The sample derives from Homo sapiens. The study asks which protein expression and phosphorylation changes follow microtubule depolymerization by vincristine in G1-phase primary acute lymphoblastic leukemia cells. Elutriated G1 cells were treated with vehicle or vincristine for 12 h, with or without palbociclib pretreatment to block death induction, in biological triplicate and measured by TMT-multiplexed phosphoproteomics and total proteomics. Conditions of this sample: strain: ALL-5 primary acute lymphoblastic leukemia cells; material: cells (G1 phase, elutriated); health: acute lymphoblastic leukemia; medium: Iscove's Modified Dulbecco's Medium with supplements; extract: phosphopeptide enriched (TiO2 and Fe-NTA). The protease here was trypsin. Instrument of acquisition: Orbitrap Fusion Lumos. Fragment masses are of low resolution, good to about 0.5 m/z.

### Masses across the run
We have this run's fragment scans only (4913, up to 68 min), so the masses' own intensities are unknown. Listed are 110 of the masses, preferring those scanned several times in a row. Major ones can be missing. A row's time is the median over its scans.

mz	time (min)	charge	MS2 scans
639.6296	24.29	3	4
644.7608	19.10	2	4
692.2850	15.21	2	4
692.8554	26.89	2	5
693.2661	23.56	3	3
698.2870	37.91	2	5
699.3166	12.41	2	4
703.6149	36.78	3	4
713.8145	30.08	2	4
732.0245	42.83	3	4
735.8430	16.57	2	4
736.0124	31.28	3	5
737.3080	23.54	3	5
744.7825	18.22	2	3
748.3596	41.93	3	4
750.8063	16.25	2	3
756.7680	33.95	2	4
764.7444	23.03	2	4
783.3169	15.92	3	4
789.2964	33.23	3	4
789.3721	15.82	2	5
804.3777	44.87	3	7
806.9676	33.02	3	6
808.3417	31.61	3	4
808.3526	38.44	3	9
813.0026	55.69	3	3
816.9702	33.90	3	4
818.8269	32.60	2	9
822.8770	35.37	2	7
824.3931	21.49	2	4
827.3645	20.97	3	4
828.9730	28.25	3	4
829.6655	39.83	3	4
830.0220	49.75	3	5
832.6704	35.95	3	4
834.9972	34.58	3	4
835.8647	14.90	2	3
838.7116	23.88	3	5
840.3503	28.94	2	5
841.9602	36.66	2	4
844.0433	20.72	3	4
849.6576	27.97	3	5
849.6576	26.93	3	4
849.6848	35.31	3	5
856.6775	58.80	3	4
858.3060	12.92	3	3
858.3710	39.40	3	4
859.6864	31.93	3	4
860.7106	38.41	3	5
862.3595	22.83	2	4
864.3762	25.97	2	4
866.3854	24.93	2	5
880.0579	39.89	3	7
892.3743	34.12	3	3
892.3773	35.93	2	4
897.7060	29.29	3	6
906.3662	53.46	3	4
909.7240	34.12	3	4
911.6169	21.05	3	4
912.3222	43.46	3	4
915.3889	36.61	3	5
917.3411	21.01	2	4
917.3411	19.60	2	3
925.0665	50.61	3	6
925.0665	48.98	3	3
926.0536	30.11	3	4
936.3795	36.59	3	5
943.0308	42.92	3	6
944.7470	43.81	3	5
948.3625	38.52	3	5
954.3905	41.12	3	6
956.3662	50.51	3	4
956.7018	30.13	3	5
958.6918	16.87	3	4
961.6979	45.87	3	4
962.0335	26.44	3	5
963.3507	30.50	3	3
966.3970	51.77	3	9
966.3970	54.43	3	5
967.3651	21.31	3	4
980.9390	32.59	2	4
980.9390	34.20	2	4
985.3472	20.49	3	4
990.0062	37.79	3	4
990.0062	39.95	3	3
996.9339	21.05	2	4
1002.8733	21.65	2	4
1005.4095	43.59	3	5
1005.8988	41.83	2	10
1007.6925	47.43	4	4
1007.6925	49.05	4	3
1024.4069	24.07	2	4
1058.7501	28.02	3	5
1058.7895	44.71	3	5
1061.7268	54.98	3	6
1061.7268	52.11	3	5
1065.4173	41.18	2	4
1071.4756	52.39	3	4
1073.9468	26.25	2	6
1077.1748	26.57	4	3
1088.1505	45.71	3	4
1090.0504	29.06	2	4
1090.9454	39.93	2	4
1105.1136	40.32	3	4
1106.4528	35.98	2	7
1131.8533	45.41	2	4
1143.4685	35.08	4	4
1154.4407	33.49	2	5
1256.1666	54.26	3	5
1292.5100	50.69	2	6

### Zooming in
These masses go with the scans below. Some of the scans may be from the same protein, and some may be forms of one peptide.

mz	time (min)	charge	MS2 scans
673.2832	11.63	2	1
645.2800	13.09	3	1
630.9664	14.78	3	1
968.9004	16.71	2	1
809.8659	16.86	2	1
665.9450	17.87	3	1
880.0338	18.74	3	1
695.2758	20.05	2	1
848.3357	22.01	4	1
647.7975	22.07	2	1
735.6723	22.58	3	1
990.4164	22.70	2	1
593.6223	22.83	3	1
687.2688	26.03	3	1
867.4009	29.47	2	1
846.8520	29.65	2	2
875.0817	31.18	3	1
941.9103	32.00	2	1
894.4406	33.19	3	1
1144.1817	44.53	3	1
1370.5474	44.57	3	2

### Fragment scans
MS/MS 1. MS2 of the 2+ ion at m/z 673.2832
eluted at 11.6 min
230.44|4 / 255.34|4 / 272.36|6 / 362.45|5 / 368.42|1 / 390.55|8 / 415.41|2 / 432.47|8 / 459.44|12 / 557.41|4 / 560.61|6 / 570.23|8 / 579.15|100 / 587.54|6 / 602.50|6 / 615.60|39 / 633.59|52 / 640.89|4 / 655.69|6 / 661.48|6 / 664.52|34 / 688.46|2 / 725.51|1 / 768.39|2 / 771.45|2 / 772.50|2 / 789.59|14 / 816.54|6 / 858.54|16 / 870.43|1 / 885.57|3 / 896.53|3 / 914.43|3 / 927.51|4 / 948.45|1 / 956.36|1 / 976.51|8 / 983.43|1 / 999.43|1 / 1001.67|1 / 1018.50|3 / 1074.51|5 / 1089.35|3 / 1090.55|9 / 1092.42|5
Peak annotations:
mz,ion
272.36,y2 +PR
432.47,y3 +C(+57.02)
560.61,y4 +Q
661.48,y5 +T
789.59,y6 +Q
390.55,b1 +(+229.16)-C(+57.02)
557.41,b2 +S(+79.97)
914.43,b5 +QTQ
1074.51,b6 +C(+57.02)
255.34,y2-NH3
415.41,y3-NH3
858.54,y7-H3PO4
459.44,b2-H3PO4
587.54,b3-H3PO4
688.46,b4-H3PO4
816.54,b5-H3PO4
896.53,b5-H2O
976.51,b6-H3PO4
362.45,a1
664.52,prec-H2O(2+)
Sequence: (+229.16)-C(+57.02)S(+79.97)QTQC(+57.02)PR
Conf.: high
Close rivals: nothing close
Protein: Protein PML (PML, P29590)

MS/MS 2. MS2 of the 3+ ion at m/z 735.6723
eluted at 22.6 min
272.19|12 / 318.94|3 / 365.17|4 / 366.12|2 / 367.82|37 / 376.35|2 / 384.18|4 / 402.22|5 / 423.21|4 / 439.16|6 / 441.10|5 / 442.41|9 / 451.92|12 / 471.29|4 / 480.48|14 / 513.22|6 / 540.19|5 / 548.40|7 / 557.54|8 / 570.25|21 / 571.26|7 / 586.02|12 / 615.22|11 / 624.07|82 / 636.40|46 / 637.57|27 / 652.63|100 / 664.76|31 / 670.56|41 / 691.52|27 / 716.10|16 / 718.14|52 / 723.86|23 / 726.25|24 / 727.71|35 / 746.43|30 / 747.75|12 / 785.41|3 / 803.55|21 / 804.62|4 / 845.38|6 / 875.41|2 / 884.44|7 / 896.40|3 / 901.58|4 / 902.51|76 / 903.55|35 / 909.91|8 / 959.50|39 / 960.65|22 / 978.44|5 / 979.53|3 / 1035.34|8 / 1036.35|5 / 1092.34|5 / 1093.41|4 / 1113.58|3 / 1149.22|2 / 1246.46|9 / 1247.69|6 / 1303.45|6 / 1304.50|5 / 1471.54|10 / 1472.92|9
Peak annotations:
mz,ion
272.19,y2 +PR
439.16,y3 +S(+79.97)
540.19,y4 +T
367.82,y6(2+) +PP
978.44,y8 +DE
1035.34,y9 +G
1092.34,y10 +G
1246.46,y12 +PG
624.07,y12(2+)
1303.45,y13 +G
652.63,y13(2+)
901.58,y19(2+)
746.43,b6
803.55,b7 +G
902.51,b8 +V
451.92,b8(2+)
959.50,b9 +G
480.48,b9(2+)
1113.58,b11 +PG
557.54,b11(2+)
586.02,b12(2+) +G
442.41,y4-H3PO4
636.40,y6-H3PO4
845.38,y7-H2O
548.40,b11-H2O(2+)
727.71,b15-H2O(2+)
376.35,a2
804.62,b7 isotope
903.55,b8 isotope
960.65,b9 isotope
979.53,y8 isotope
1036.35,y9 isotope
1304.50,y13 isotope
Sequence: (+229.16)-SSEGGVGVGPGGGDEPPTS(+79.97)PR
Conf.: fairly high
Close rivals: nothing close
Protein: Insulin receptor substrate 2 (IRS2, Q9Y4H2)

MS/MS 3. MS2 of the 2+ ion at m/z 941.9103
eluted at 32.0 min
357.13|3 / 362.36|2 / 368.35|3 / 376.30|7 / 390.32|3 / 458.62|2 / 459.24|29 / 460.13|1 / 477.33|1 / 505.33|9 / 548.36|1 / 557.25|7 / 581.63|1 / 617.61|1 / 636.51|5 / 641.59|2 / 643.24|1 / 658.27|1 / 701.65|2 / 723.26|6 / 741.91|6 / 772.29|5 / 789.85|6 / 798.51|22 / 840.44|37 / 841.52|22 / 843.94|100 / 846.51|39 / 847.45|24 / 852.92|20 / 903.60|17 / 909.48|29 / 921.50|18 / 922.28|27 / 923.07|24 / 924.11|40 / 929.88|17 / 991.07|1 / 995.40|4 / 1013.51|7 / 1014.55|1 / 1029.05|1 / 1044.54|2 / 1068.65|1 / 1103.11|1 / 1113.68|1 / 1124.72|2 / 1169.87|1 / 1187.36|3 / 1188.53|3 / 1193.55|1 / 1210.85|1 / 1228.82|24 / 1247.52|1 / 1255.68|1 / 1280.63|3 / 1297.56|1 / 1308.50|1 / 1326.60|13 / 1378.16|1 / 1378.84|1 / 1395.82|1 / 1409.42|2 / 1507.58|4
Peak annotations:
mz,ion
376.30,y1 +K(+229.16)
505.33,y2 +E
636.51,y3 +M
846.51,y5 +PL
1013.51,y6 +S(+79.97)
1326.60,y9 +PSE
390.32,b1 +(+229.16)-C(+57.02)
557.25,b2 +S(+79.97)
1247.52,b8
1507.58,b10 +ME
995.40,y6-H2O
1044.54,y7-H3PO4
459.24,b2-H3PO4
643.24,b4-H3PO4
723.26,b4-H2O
772.29,b5-H3PO4
1280.63,b9-H3PO4
460.13,b2-H3PO4 isotope
847.45,y5 isotope
1014.55,y6 isotope
Sequence: (+229.16)-C(+57.02)S(+79.97)PSES(+79.97)PLMEK(+229.16)
Conf.: fairly high
Close rivals: nothing close
Protein: Sodium-dependent phosphate transporter 1 (SLC20A1, Q8WUM9)

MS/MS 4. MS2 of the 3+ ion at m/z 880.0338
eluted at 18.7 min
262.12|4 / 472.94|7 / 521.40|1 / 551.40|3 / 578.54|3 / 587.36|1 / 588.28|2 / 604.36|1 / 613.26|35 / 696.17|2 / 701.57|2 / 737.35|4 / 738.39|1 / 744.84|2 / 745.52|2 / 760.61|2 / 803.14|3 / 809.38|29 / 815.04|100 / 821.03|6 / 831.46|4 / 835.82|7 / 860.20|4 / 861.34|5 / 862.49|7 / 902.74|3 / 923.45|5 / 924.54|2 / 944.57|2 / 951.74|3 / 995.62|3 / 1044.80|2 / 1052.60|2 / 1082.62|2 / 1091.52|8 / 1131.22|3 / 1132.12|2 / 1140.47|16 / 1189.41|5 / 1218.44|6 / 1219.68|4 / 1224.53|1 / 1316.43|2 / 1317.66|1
Peak annotations:
mz,ion
262.12,y2 +SR
551.40,y5 +SSD
737.35,y7 +GE
923.45,y9 +GE
944.57,b6
472.94,b6(2+)
578.54,b8(2+) +PN
951.74,b14(2+)
1189.41,b19(2+)
1218.44,y12-H3PO4
613.26,b9-H3PO4(2+)
744.84,b11-H3PO4(2+)
809.38,b12-H3PO4(2+)
902.74,b14-H3PO4(2+)
995.62,b16-H3PO4(2+)
1140.47,b19-H3PO4(2+)
738.39,y7 isotope
924.54,y9 isotope
Sequence: (+229.16)-TQEISRPNS(+79.97)PS(+79.97)EGEGESSDSR
Conf.: high
Close rivals: nothing close
Protein: Arginine-glutamic acid dipeptide repeats protein (RERE, Q9P2R6)

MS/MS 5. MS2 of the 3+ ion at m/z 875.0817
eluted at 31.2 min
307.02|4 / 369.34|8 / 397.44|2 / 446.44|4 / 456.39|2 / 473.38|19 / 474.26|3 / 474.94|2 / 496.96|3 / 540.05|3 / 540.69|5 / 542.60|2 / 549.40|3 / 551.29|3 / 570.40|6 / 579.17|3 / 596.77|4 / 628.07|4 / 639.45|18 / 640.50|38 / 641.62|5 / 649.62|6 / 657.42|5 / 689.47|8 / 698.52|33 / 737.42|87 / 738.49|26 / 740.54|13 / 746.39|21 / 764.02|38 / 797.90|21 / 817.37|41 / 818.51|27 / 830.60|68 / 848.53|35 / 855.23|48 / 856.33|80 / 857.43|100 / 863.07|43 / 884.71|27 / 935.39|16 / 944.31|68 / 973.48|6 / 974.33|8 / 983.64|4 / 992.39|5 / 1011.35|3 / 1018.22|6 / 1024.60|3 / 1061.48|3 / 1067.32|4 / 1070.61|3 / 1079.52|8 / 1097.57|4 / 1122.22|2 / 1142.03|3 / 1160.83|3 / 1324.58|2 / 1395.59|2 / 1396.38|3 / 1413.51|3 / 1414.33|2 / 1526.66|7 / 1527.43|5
Peak annotations:
mz,ion
473.38,y2 +PK(+229.16)
640.50,y3 +S(+79.97)
737.42,y4 +P
369.34,y4(2+)
1097.57,y8
549.40,y8(2+)
746.39,b5
817.37,b6 +A
1413.51,b12
1526.66,b13 +I
764.02,b13(2+)
944.31,b17(2+)
456.39,y2-NH3
639.45,y4-H3PO4
740.54,y5-H3PO4
1079.52,y8-H2O
855.23,y15-H3PO4(2+)
973.48,b8-H3PO4
1070.61,b9-H3PO4
1324.58,b11-H2O
1395.59,b12-H2O
698.52,b12-H2O(2+)
884.71,b16-H2O(2+)
935.39,b17-H2O(2+) or b17-NH3(2+)
474.26,y2 isotope
738.49,y4 isotope
818.51,b6 isotope
1414.33,b12 isotope
Sequence: (+229.16)-TDNSVASS(+79.97)PSSAISTATPS(+79.97)PK(+229.16)
Conf.: medium
Close rivals: (+229.16)-TDNSVAS(+79.97)SPSSAISTATPS(+79.97)PK(+229.16), very low; (+229.16)-TDNSVASSPS(+79.97)SAISTATPS(+79.97)PK(+229.16), very low
Positional isomers that this scan does not fully resolve.
Protein: Lysine-specific demethylase 6A (KDM6A, O15550)

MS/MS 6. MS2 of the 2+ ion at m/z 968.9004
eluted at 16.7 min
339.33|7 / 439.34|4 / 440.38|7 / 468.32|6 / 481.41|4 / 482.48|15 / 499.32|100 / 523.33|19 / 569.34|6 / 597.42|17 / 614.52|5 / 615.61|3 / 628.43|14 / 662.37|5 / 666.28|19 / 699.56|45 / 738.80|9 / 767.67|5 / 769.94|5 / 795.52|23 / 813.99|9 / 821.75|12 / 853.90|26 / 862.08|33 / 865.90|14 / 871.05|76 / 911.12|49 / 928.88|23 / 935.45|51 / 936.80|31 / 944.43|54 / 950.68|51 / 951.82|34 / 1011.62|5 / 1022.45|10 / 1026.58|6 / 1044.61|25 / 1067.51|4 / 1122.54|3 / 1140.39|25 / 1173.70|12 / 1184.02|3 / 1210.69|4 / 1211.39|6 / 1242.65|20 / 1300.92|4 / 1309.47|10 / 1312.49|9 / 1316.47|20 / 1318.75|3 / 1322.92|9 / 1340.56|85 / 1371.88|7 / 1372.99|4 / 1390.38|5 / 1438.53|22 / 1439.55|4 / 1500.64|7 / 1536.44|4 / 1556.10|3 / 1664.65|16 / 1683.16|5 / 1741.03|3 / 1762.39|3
Peak annotations: nothing assigned
Sequence: unknown

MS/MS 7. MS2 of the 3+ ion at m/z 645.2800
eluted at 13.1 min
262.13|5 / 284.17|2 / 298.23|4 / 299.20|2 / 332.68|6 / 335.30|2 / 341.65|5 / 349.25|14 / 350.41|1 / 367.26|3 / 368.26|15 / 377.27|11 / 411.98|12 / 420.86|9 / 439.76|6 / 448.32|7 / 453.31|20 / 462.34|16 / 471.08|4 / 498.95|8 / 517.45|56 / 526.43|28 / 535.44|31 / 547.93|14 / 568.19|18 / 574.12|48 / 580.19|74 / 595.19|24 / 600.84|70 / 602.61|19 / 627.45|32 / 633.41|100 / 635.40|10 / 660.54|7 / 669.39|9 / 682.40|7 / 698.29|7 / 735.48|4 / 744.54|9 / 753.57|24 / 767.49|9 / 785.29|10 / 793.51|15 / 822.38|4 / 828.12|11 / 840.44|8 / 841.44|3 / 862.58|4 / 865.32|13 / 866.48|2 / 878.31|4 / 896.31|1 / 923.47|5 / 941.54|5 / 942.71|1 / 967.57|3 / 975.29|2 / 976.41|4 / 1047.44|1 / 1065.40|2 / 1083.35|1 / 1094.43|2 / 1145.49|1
Peak annotations:
mz,ion
262.13,y2 +SR
349.25,y3 +S
517.45,y5 +PA
698.29,y6 +T(+79.97)
865.32,y7 +S(+79.97)
1094.43,y9 +TQ
547.93,y9(2+)
367.26,b1 +(+229.16)-H
595.19,b3 +EV
298.23,b3(2+)
682.40,b4 +S
341.65,b4(2+)
753.57,b5 +A
377.27,b5(2+)
840.44,b6 +S
420.86,b6(2+)
941.54,b7 +T
535.44,b8(2+) +Q
793.51,b12(2+)
767.49,y7-H3PO4
976.41,y8-NH3
448.32,y8-H3PO4(2+)
498.95,y9-H3PO4(2+)
923.47,b7-H2O
462.34,b7-H2O(2+)
526.43,b8-H2O(2+)
660.54,b10-H3PO4(2+)
744.54,b12-H3PO4(2+)
828.12,b13-H2O(2+)
350.41,y3 isotope
841.44,b6 isotope
866.48,y7 isotope
942.71,b7 isotope
Sequence: (+229.16)-HEVSASTQS(+79.97)T(+79.97)PASSR
Conf.: fairly high
Close rivals: nothing close
Protein: Spectrin beta chain, non-erythrocytic 1 (SPTBN1, Q01082)

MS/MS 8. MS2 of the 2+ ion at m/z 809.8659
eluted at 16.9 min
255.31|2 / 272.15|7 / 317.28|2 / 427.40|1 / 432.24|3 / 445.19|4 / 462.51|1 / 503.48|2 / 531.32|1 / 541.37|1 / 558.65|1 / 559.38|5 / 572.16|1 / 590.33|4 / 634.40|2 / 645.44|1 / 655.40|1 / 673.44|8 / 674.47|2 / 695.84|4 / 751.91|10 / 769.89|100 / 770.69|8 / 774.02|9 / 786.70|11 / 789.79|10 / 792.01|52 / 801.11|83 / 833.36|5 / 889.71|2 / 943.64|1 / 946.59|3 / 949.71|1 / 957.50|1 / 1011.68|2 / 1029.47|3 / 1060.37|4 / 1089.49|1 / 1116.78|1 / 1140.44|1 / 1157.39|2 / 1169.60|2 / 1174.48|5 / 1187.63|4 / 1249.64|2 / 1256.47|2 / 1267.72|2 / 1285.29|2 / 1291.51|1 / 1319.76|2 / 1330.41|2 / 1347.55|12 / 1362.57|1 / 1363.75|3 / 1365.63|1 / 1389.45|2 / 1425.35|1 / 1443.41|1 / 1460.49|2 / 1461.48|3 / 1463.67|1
Peak annotations:
mz,ion
272.15,y2 +PR
432.24,y3 +C(+57.02)
590.33,y5 +SA
833.36,y6 +Y(+79.97)
946.59,y7 +I
1060.37,y8 +N
1174.48,y9 +N
317.28,b1 +(+229.16)-S
445.19,b2 +Q
559.38,b3 +N
673.44,b4 +N
786.70,b5 +I
1029.47,b6 +Y(+79.97)
1187.63,b8 +SA
1347.55,b9 +C(+57.02)
801.11,prec-H2O(2+)
674.47,b4 isotope
Sequence: (+229.16)-SQNNIY(+79.97)SAC(+57.02)PR
Conf.: fairly high
Close rivals: nothing close
Protein: Immunoglobulin mu Fc receptor (FCMR, O60667)

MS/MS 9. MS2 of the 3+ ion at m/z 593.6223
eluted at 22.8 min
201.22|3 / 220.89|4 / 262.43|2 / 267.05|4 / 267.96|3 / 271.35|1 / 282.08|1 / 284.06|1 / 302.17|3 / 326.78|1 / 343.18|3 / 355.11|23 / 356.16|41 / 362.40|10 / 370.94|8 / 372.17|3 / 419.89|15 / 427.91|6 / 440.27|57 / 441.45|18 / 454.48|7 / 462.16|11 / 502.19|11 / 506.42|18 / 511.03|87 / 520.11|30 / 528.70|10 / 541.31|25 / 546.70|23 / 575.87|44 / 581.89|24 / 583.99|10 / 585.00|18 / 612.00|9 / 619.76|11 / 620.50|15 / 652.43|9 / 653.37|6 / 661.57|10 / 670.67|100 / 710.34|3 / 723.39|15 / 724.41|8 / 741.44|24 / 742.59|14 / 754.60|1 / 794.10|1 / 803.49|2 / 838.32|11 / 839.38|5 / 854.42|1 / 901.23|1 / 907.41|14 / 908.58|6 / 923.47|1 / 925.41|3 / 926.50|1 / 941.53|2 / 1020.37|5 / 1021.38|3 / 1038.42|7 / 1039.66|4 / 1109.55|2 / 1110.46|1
Peak annotations:
mz,ion
343.18,y3 +PAR
440.27,y4 +P
541.31,y5 +T
741.44,y7 +AE
854.42,y8 +I
427.91,y8(2+)
941.53,y9 +S
838.32,b5
925.41,b6 +S
1038.42,b7 +I
520.11,b7(2+)
1109.55,b8 +A
619.76,b9(2+) +E
670.67,b10(2+) +T
652.43,y6-H2O
362.40,y7-H2O(2+)
907.41,b6-H2O
1020.37,b7-H2O
511.03,b7-H2O(2+)
506.42,b8-H3PO4(2+)
661.57,b10-H2O(2+)
441.45,y4 isotope
742.59,y7 isotope
839.38,b5 isotope
908.58,b6-H2O isotope
926.50,b6 isotope
1021.38,b7-H2O isotope
1110.46,b8 isotope
Sequence: (+229.16)-SNT(+79.97)PESIAETPPAR
Conf.: medium
Close rivals: (+229.16)-S(+79.97)NTPESIAETPPAR, very low
Positional isomers that this scan does not fully resolve.
Protein: Insulin receptor substrate 2 (IRS2, Q9Y4H2)

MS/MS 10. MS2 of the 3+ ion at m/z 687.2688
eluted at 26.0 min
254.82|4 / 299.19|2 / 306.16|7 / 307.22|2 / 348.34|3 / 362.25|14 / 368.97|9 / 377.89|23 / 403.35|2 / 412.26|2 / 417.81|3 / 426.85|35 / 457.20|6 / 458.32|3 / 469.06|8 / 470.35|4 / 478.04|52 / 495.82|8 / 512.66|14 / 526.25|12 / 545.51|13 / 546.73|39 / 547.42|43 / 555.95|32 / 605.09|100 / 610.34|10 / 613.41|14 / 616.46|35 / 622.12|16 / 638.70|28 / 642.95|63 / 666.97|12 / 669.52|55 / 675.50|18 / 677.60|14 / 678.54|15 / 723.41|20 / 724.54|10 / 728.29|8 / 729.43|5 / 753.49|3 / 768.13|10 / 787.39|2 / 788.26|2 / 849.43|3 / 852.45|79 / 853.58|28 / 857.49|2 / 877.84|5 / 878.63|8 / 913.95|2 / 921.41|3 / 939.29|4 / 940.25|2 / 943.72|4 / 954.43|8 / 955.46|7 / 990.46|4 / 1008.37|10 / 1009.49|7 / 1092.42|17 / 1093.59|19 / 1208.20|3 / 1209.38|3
Peak annotations:
mz,ion
306.16,y2 +MR
526.25,y4 +GY
613.41,y5 +S
728.29,y6 +D
857.49,y7 +E
954.43,y8 +P
478.04,y8(2+)
605.09,y10(2+) +SS(+79.97)
669.52,y11(2+) +E
753.49,y13(2+) +PA
723.41,b5
362.25,b5(2+)
852.45,b6 +E
426.85,b6(2+)
939.29,b7 +S
666.97,b10(2+) +S(+79.97)PE
768.13,b12(2+) +DS
877.84,b14(2+) +GY
555.95,y10-H3PO4(2+)
457.20,b3-H3PO4
377.89,b6-H3PO4(2+)
921.41,b7-H2O
1008.37,b8-H3PO4
675.50,b11-H3PO4(2+)
787.39,b13-H2O(2+)
469.06,y3 or y8-H2O(2+)
729.43,y6 isotope
853.58,b6 isotope
940.25,b7 isotope
1009.49,b8-H3PO4 isotope
Sequence: (+229.16)-ASS(+79.97)PAESS(+79.97)PEDSGYMR
Conf.: medium
Close rivals: (+229.16)-AS(+79.97)SPAESS(+79.97)PEDSGYMR, very low
Positional isomers that this scan does not fully resolve.
Protein: Insulin receptor substrate 2 (IRS2, Q9Y4H2)

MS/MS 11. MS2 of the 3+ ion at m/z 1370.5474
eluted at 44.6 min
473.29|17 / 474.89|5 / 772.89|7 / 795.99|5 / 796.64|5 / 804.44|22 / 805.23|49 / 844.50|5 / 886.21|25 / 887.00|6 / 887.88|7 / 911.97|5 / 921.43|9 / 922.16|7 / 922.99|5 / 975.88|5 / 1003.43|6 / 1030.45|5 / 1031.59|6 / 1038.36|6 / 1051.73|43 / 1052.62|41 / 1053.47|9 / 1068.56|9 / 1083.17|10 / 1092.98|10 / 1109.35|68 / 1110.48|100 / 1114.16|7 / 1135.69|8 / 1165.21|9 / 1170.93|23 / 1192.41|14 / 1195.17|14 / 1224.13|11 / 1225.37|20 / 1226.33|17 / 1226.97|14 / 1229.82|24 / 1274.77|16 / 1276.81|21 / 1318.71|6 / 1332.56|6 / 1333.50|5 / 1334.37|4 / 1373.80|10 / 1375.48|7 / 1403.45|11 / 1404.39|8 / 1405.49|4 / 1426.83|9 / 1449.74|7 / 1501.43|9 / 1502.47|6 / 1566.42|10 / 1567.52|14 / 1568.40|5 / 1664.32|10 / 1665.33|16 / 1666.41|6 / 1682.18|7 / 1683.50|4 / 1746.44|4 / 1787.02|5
Peak annotations: nothing assigned
Sequence: not identified

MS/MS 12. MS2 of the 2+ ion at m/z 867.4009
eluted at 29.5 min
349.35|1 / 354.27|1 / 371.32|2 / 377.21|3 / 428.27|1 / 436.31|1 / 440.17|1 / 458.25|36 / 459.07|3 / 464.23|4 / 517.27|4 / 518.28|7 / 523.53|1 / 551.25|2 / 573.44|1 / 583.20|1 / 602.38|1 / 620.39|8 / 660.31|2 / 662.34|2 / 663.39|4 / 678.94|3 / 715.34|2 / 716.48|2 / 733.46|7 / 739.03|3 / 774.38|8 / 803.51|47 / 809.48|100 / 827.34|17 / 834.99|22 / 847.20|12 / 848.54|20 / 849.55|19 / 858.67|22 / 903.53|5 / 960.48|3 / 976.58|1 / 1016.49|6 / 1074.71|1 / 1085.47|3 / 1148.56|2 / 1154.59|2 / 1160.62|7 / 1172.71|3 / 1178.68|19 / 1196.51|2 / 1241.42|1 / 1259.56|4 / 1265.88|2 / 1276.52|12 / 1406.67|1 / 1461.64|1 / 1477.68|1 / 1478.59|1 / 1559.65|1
Peak annotations:
mz,ion
371.32,y3 +PVR
458.25,y4 +S
660.31,y6 +SD
774.38,y7 +N
903.53,y8 +E
1016.49,y9 +I
377.21,b1 +(+229.16)-F
464.23,b2 +S
551.25,b3 +S
960.48,b6 +S(+79.97)IE
1276.52,b9 +NSD
1559.65,b12 +SPV
1085.47,y10-H3PO4
1172.71,y11-H3PO4
620.39,b4-H3PO4
733.46,b5-H3PO4
976.58,b7-H3PO4
1178.68,b9-H3PO4
1461.64,b12-H3PO4
436.31,a2
803.51,a5
858.67,prec-H2O(2+)
459.07,y4 isotope
Sequence: (+229.16)-FSSS(+79.97)IENSDSPVR
Conf.: fairly high
Close rivals: nothing close
Protein: Supervillin (SVIL, O95425)

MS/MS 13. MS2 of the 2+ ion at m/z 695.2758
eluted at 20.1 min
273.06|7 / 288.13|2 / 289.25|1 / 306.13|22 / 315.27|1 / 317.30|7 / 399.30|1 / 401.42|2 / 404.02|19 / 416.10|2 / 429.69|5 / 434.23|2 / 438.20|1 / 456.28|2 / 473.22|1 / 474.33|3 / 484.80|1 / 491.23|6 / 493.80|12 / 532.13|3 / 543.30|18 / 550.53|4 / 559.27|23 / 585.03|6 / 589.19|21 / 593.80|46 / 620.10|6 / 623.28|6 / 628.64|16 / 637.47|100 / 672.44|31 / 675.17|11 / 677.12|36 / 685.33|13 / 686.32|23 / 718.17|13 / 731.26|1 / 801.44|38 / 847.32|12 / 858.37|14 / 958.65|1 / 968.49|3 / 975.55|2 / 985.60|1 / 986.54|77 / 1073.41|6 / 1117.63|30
Peak annotations:
mz,ion
273.06,y2 +SS(+79.97)
404.02,y3 +M
532.13,y4 +Q
589.19,y5 +G
718.17,y6 +E
847.32,y7 +E
1073.41,y9 +PE
317.30,b1 +(+229.16)-S
543.30,b3 +PE
672.44,b4 +E
801.44,b5 +E
858.37,b6 +G
986.54,b7 +Q
1117.63,b8 +M
306.13,y3-H3PO4
434.23,y4-H3PO4
491.23,y5-H3PO4
975.55,y9-H3PO4
968.49,b7-H2O
686.32,prec-H2O(2+)
Sequence: (+229.16)-SPEEEGQMSS(+79.97)
Conf.: fairly high
Close rivals: (+229.16)-SPEEEGQMS(+79.97)S, very low
Positional isomers that this scan does not fully resolve.
Protein: Serine/arginine-rich splicing factor 8 (SRSF8, Q9BRL6)

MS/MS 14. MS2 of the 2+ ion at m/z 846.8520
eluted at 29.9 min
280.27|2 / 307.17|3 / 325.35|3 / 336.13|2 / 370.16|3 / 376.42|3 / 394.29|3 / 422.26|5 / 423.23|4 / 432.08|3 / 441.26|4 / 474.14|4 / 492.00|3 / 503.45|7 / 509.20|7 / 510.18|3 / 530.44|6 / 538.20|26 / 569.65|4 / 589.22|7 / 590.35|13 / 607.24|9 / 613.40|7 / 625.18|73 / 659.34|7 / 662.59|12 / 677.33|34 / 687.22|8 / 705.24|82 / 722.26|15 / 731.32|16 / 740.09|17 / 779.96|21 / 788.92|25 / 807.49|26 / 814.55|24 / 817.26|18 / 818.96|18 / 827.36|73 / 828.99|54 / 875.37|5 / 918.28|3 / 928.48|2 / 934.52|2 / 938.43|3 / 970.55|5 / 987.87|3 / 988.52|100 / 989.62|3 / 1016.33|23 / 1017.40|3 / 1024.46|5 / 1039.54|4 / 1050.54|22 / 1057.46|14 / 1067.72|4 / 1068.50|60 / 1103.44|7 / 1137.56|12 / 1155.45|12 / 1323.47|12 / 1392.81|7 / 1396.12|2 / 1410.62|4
Peak annotations:
mz,ion
370.16,y3 +SS(+79.97)P
441.26,y4 +A
538.20,y5 +P
705.24,y6 +S(+79.97)
1016.33,y9 +PTI
1103.44,y10 +S
432.08,b2 +(+229.16)-SD
590.35,b4 +AS
677.33,b5 +S
875.37,b7 +PT
988.52,b8 +I
1155.45,b9 +S(+79.97)
1323.47,b11 +PA
1410.62,b12 +S
607.24,y6-H3PO4
687.22,y6-H2O
918.28,y9-H3PO4
659.34,b5-H2O
970.55,b8-H2O
1057.46,b9-H3PO4
1137.56,b9-H2O
989.62,b8 isotope
1017.40,y9 isotope
Sequence: (+229.16)-SDASSPTIS(+79.97)PASS(+79.97)P
Conf.: fairly high
Close rivals: nothing close
Protein: Krueppel-like factor 13 (KLF13, Q9Y2Y9)

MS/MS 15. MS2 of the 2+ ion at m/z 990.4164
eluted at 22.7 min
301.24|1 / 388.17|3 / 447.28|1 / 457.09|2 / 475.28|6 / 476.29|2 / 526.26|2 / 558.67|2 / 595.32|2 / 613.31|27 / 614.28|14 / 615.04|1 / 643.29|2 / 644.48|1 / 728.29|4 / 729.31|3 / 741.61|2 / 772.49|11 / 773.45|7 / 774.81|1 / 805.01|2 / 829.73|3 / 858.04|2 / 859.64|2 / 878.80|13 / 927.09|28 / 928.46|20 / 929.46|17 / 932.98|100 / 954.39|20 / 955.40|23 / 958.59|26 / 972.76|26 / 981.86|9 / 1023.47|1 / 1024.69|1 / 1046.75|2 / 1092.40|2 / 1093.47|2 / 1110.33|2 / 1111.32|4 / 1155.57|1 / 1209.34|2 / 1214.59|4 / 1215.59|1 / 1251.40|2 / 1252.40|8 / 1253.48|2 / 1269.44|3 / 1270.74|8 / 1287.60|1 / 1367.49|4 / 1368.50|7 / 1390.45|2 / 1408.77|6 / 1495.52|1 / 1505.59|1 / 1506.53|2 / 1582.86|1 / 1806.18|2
Peak annotations:
mz,ion
526.26,y4
613.31,y5 +S
728.29,y6 +D
954.39,y8 +PE
301.24,b1 +(+229.16)-A
388.17,b2 +S
475.28,b3 +S
643.29,b5 +PA
772.49,b6 +E
1252.40,b10
1367.49,b11 +D
1023.47,y9-H3PO4
1390.45,y12-H2O
928.46,b8-H3PO4
1269.44,b11-H3PO4
447.28,a3
476.29,b3 isotope
614.28,y5 isotope
644.48,b5 isotope
773.45,b6 isotope
1253.48,b10 isotope
Sequence: (+229.16)-ASSPAESS(+79.97)PEDSGYMR
Conf.: fairly high
Close rivals: nothing close
Protein: Insulin receptor substrate 2 (IRS2, Q9Y4H2)

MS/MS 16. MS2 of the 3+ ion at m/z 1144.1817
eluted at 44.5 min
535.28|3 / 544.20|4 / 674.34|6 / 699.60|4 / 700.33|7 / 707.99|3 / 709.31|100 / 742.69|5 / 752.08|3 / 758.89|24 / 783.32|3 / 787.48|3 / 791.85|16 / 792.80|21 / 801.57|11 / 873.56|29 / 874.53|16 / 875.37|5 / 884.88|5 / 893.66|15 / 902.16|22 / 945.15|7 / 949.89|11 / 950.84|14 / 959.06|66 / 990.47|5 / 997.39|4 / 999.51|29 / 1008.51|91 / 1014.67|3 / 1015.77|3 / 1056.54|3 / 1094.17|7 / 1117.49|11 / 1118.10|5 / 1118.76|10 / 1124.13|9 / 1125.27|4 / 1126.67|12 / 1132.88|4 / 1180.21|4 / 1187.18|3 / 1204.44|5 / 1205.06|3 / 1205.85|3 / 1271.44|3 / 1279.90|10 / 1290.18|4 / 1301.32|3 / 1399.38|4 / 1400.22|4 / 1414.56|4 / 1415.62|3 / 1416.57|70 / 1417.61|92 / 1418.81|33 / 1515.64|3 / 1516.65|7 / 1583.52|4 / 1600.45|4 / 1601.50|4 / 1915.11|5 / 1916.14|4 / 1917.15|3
Peak annotations:
mz,ion
535.28,y5
873.56,y9
1117.49,y11 +PF
1204.44,y12 +S
1416.57,y14 +PD
709.31,y14(2+)
1515.64,y15 +V
997.39,b6
1414.56,b10
1600.45,b12 +SV
902.16,b14(2+) +SD
1056.54,b17(2+) +IVP
1279.90,b21(2+)
674.34,b4-H3PO4
1583.52,b12-NH3
949.89,b15-H2O(2+) or b15-NH3(2+)
874.53,y9 isotope
1415.62,b10 isotope
1601.50,b12 isotope
Sequence: (+229.16)-TC(+57.02)NS(+79.97)PQNSTDSVSDIVPDSPFPGALGSDTR
Conf.: medium
Close rivals: nothing close
Protein: Ubiquitin carboxyl-terminal hydrolase 10 (USP10, Q14694), if the peptide is right

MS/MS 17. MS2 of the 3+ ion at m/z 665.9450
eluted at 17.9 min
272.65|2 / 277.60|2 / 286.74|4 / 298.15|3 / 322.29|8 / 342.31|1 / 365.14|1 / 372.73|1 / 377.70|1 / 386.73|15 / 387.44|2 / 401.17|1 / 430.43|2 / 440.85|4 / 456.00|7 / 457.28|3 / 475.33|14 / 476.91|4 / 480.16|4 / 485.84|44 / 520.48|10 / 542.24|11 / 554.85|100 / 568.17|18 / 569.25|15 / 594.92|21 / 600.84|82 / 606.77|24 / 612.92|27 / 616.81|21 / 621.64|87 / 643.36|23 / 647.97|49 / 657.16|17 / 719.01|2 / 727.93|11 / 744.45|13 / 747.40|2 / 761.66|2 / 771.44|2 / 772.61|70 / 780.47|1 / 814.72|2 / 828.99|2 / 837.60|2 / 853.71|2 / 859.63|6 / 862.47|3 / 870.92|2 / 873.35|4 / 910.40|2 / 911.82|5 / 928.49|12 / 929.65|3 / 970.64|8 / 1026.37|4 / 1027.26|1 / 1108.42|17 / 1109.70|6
Compared with scan 15, this peptide measures about 15.99 Da heavier. Shared peaks include scan 15's b3, b5 and b6. Shifted by that mass: scan 15's y4 to 542.24, y6 to 744.45, y8 to 970.64.
Peak annotations:
mz,ion
322.29,y2 +M(+15.99)R
542.24,y4 +GY
744.45,y6 +DS
873.35,y7 +E
970.64,y8 +P
485.84,y8(2+)
612.92,y10(2+) +SS(+79.97)
475.33,b3 +(+229.16)-ASS
643.36,b5 +PA
772.61,b6 +E
386.73,b6(2+)
859.63,b7 +S
1026.37,b8 +S(+79.97)
727.93,b12(2+)
911.82,b15(2+) +GYM(+15.99)
476.91,y8-H2O(2+)
520.48,y9-H3PO4(2+)
457.28,b3-H2O
928.49,b8-H3PO4
747.40,b13-H2O(2+)
828.99,b14-H2O(2+)
862.47,b15-H3PO4(2+)
929.65,b8-H3PO4 isotope
1027.26,b8 isotope
Sequence: (+229.16)-ASSPAESS(+79.97)PEDSGYM(+15.99)R
Conf.: high
Close rivals: nothing close
Protein: Insulin receptor substrate 2 (IRS2, Q9Y4H2)

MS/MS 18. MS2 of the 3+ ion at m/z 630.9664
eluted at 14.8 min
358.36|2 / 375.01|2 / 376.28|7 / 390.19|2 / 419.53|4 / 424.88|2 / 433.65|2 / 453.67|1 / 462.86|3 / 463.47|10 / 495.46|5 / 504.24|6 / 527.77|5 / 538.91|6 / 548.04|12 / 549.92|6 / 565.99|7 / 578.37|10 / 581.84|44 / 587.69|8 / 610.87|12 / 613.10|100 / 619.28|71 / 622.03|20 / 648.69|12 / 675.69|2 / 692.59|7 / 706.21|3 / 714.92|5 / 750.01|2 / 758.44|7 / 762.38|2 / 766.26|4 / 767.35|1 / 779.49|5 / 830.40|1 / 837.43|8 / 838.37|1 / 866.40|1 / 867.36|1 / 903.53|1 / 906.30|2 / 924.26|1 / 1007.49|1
Peak annotations:
mz,ion
376.28,y1 +K(+229.16)
463.47,y2 +S
578.37,y3 +D
779.49,y5 +SN
390.19,y5(2+)
527.77,y8(2+) +STS
766.26,b5
837.43,b6 +A
462.86,b7(2+) +S
714.92,b12(2+)
758.44,b13(2+) +S
762.38,y5-NH3
504.24,b8-H2O(2+)
548.04,b9-H2O(2+)
648.69,b11-H2O(2+) or b11-NH3(2+)
767.35,b5 isotope
838.37,b6 isotope
Sequence: (+229.16)-NS(+79.97)PSAASTSSNDSK(+229.16)
Conf.: medium
Close rivals: (+229.16)-NSPS(+79.97)AASTSSNDSK(+229.16), very low
Positional isomers that this scan does not fully resolve.
Protein: Arginine-glutamic acid dipeptide repeats protein (RERE, Q9P2R6)

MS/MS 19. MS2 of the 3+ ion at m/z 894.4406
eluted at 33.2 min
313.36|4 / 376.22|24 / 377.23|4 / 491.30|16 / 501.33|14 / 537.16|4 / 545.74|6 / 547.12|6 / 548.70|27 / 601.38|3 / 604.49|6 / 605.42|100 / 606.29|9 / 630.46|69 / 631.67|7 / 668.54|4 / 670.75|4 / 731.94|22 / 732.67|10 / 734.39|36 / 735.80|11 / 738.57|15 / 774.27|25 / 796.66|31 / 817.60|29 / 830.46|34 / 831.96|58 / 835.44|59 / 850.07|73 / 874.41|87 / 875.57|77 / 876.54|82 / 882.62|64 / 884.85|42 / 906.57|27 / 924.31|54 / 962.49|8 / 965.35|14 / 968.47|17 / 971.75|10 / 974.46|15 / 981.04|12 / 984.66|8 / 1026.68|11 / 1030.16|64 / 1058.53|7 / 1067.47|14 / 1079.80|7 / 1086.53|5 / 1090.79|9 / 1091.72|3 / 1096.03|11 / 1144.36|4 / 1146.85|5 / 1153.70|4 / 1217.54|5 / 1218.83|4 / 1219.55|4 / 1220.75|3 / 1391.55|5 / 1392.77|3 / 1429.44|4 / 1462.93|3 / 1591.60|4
Peak annotations:
mz,ion
376.22,y1 +K(+229.16)
491.30,y2 +D
605.42,y4 +GG
734.39,y5 +E
835.44,y6 +T
906.57,y7 +A
545.74,y9(2+) +AL
1219.55,y10 +E
1026.68,y19(2+)
501.33,b3 +(+229.16)-SLA
1391.55,b12
1591.60,b14 +AE
796.66,b14(2+)
831.96,b15(2+) +A
924.31,b17(2+) +LA
974.46,b18(2+) +T
1067.47,b20(2+) +EG
1096.03,b21(2+) +G
1153.70,b22(2+) +D
968.47,b8-H3PO4
1030.16,b19-H2O(2+)
1058.53,b20-H2O(2+)
630.46,b4 or b11-H2O(2+)
1090.79,y9 or y20(2+)
377.23,y1 isotope
606.29,y4 isotope
Sequence: (+229.16)-SLAEPATS(+79.97)PGGNAEALATEGGDK(+229.16)
Conf.: medium
Close rivals: (+229.16)-SLAEPAT(+79.97)SPGGNAEALATEGGDK(+229.16), very low
Positional isomers that this scan does not fully resolve.
Protein: Zinc finger and BTB domain-containing protein 17 (ZBTB17, Q13105)

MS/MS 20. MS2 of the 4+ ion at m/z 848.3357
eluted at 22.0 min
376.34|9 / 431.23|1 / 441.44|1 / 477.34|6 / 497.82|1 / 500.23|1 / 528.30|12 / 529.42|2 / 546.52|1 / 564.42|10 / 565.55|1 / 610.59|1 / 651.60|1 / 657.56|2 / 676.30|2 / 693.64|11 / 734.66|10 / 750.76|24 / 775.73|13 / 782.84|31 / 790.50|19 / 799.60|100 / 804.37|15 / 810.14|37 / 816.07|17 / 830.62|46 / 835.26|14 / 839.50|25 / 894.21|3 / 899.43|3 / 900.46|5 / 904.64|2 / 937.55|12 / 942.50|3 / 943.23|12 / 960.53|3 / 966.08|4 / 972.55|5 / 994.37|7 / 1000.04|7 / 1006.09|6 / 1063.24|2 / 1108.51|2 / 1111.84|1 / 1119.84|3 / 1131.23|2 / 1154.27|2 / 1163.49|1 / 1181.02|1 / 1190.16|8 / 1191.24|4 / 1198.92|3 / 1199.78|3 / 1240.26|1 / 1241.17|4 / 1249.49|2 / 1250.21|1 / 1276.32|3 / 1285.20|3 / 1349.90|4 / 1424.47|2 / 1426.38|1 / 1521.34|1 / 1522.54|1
Peak annotations:
mz,ion
376.34,y1 +K(+229.16)
477.34,y2 +T
564.42,y3 +S
693.64,y4 +E
1006.09,b14(2+)
1119.84,b16(2+) +NN
1198.92,b18(2+) +SA
1249.49,b19(2+) +T
1285.20,b20(2+) +A
899.43,b13-H3PO4(2+)
565.55,y3 isotope
Sequence: (+229.16)-NYAES(+79.97)DHS(+79.97)EDEDNDNNSATAEESTK(+229.16)
Conf.: very low
Close rivals: (+229.16)-NY(+79.97)AESDHS(+79.97)EDEDNDNNSATAEESTK(+229.16), very low; (+229.16)-NY(+79.97)AES(+79.97)DHSEDEDNDNNSATAEESTK(+229.16), very low
Positional isomers that this scan does not fully resolve.
Protein: Arginine-glutamic acid dipeptide repeats protein (RERE, Q9P2R6)

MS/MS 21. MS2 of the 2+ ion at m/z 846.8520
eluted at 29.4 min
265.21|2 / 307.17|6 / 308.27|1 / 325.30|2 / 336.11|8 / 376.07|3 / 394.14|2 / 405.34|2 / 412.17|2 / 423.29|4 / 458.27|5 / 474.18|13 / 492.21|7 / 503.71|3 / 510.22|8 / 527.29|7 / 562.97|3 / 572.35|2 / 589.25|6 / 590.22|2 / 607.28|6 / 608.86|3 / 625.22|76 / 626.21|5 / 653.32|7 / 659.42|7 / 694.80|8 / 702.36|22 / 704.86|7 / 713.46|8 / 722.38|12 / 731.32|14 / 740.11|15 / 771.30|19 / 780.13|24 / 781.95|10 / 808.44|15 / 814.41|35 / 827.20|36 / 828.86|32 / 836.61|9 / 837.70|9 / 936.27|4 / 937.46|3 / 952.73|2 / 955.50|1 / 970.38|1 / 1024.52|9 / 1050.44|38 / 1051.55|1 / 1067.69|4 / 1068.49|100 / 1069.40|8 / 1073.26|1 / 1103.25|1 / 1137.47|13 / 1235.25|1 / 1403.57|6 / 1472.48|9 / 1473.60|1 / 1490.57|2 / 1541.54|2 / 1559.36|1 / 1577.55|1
Peak annotations:
mz,ion
458.27,y5
625.22,y6 +S(+79.97)
936.27,y9 +PTI
1068.49,b8
1403.57,b11 +S(+79.97)PA
1490.57,b12 +S
1577.55,b13 +S
527.29,y6-H3PO4
607.28,y6-H2O
659.42,b5-H3PO4
970.38,b8-H3PO4
1050.44,b8-H2O
1137.47,b9-H3PO4
1472.48,b12-H2O
626.21,y6 isotope
1051.55,b8-H2O isotope
1069.40,b8 isotope
1473.60,b12-H2O isotope
Sequence: (+229.16)-SDASS(+79.97)PTIS(+79.97)PASSP
Conf.: fairly high
Close rivals: nothing close
Protein: Krueppel-like factor 13 (KLF13, Q9Y2Y9)

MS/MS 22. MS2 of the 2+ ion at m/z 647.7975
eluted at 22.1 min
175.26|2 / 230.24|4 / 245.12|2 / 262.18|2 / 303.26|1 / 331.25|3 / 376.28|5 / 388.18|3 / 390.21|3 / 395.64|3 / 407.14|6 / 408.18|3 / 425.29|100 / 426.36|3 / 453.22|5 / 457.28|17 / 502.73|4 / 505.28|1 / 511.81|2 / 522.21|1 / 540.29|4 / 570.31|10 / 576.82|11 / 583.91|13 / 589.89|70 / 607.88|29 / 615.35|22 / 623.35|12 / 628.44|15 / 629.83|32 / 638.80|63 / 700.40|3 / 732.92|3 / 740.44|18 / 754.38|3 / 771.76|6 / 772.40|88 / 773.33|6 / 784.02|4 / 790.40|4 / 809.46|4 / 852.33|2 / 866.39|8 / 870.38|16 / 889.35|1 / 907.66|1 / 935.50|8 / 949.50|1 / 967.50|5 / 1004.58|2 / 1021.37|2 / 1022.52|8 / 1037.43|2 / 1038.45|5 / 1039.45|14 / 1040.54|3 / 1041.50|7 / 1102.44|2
Peak annotations:
mz,ion
175.26,y1 +R
262.18,y2 +S
425.29,y3 +Y
540.29,y4 +D
740.44,y6 +LS
331.25,b1 +(+229.16)-T
388.18,b2 +G
870.38,b6
245.12,y2-NH3
809.46,y7-H3PO4
866.39,y8-H3PO4
457.28,b3-H3PO4
570.31,b4-H3PO4
772.40,b6-H3PO4
935.50,b7-H3PO4
1022.52,b8-H3PO4
1102.44,b8-H2O
303.26,a1
638.80,prec-H2O(2+)
426.36,y3 isotope
773.33,b6-H3PO4 isotope
Sequence: (+229.16)-TGS(+79.97)LSDYSR
Conf.: high
Close rivals: nothing close
Protein: Krueppel-like factor 13 (KLF13, Q9Y2Y9)

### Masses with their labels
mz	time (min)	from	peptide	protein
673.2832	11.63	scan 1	(+229.16)-C(+57.02)S(+79.97)QTQC(+57.02)PR	PML
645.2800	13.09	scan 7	(+229.16)-HEVSASTQS(+79.97)T(+79.97)PASSR	SPTBN1
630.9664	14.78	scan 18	(+229.16)-NS(+79.97)PSAASTSSNDSK(+229.16) (site uncertain)	RERE
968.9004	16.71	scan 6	unknown	-
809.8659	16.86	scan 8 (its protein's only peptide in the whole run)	(+229.16)-SQNNIY(+79.97)SAC(+57.02)PR	FCMR (rests on one peptide)
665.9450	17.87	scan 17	(+229.16)-ASSPAESS(+79.97)PEDSGYM(+15.99)R	IRS2
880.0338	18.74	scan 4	(+229.16)-TQEISRPNS(+79.97)PS(+79.97)EGEGESSDSR	RERE
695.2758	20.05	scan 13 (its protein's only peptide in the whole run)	(+229.16)-SPEEEGQMSS(+79.97) (site uncertain)	SRSF8 (rests on one peptide)
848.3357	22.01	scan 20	(+229.16)-NYAES(+79.97)DHS(+79.97)EDEDNDNNSATAEESTK(+229.16) (site uncertain)	RERE
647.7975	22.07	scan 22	(+229.16)-TGS(+79.97)LSDYSR	KLF13
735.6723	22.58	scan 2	(+229.16)-SSEGGVGVGPGGGDEPPTS(+79.97)PR	IRS2
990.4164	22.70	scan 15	(+229.16)-ASSPAESS(+79.97)PEDSGYMR	IRS2
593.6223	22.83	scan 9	(+229.16)-SNT(+79.97)PESIAETPPAR (site uncertain)	IRS2
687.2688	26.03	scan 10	(+229.16)-ASS(+79.97)PAESS(+79.97)PEDSGYMR (site uncertain)	IRS2
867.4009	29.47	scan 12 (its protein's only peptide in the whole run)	(+229.16)-FSSS(+79.97)IENSDSPVR	SVIL (rests on one peptide)
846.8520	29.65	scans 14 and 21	(+229.16)-SDASS(+79.97)PTIS(+79.97)PASSP	KLF13
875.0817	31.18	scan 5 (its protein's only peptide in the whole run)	(+229.16)-TDNSVASS(+79.97)PSSAISTATPS(+79.97)PK(+229.16) (site uncertain)	KDM6A (rests on one peptide)
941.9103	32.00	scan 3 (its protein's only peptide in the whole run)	(+229.16)-C(+57.02)S(+79.97)PSES(+79.97)PLMEK(+229.16)	SLC20A1 (rests on one peptide)
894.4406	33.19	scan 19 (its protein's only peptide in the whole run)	(+229.16)-SLAEPATS(+79.97)PGGNAEALATEGGDK(+229.16) (site uncertain)	ZBTB17 (rests on one peptide)
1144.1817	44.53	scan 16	(+229.16)-TC(+57.02)NS(+79.97)PQNSTDSVSDIVPDSPFPGALGSDTR (uncertain)	USP10, if the peptide is right
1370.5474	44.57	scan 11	unknown	-

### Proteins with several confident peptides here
- Scans 2, 9, 10, 15 and 17: 3 peptides of Insulin receptor substrate 2 (IRS2, Q9Y4H2). These scans cover residues 518-531, 729-744 and 1185-1205 of its 1338 residues.
- Scans 4, 18 and 20: 3 peptides of Arginine-glutamic acid dipeptide repeats protein (RERE, Q9P2R6). These scans cover residues 49-73, 612-625 and 671-691 of its 1566 residues.
- Scans 14, 21 and 22: 2 peptides of Krueppel-like factor 13 (KLF13, Q9Y2Y9). These scans cover residues 266-288 of its 288 residues.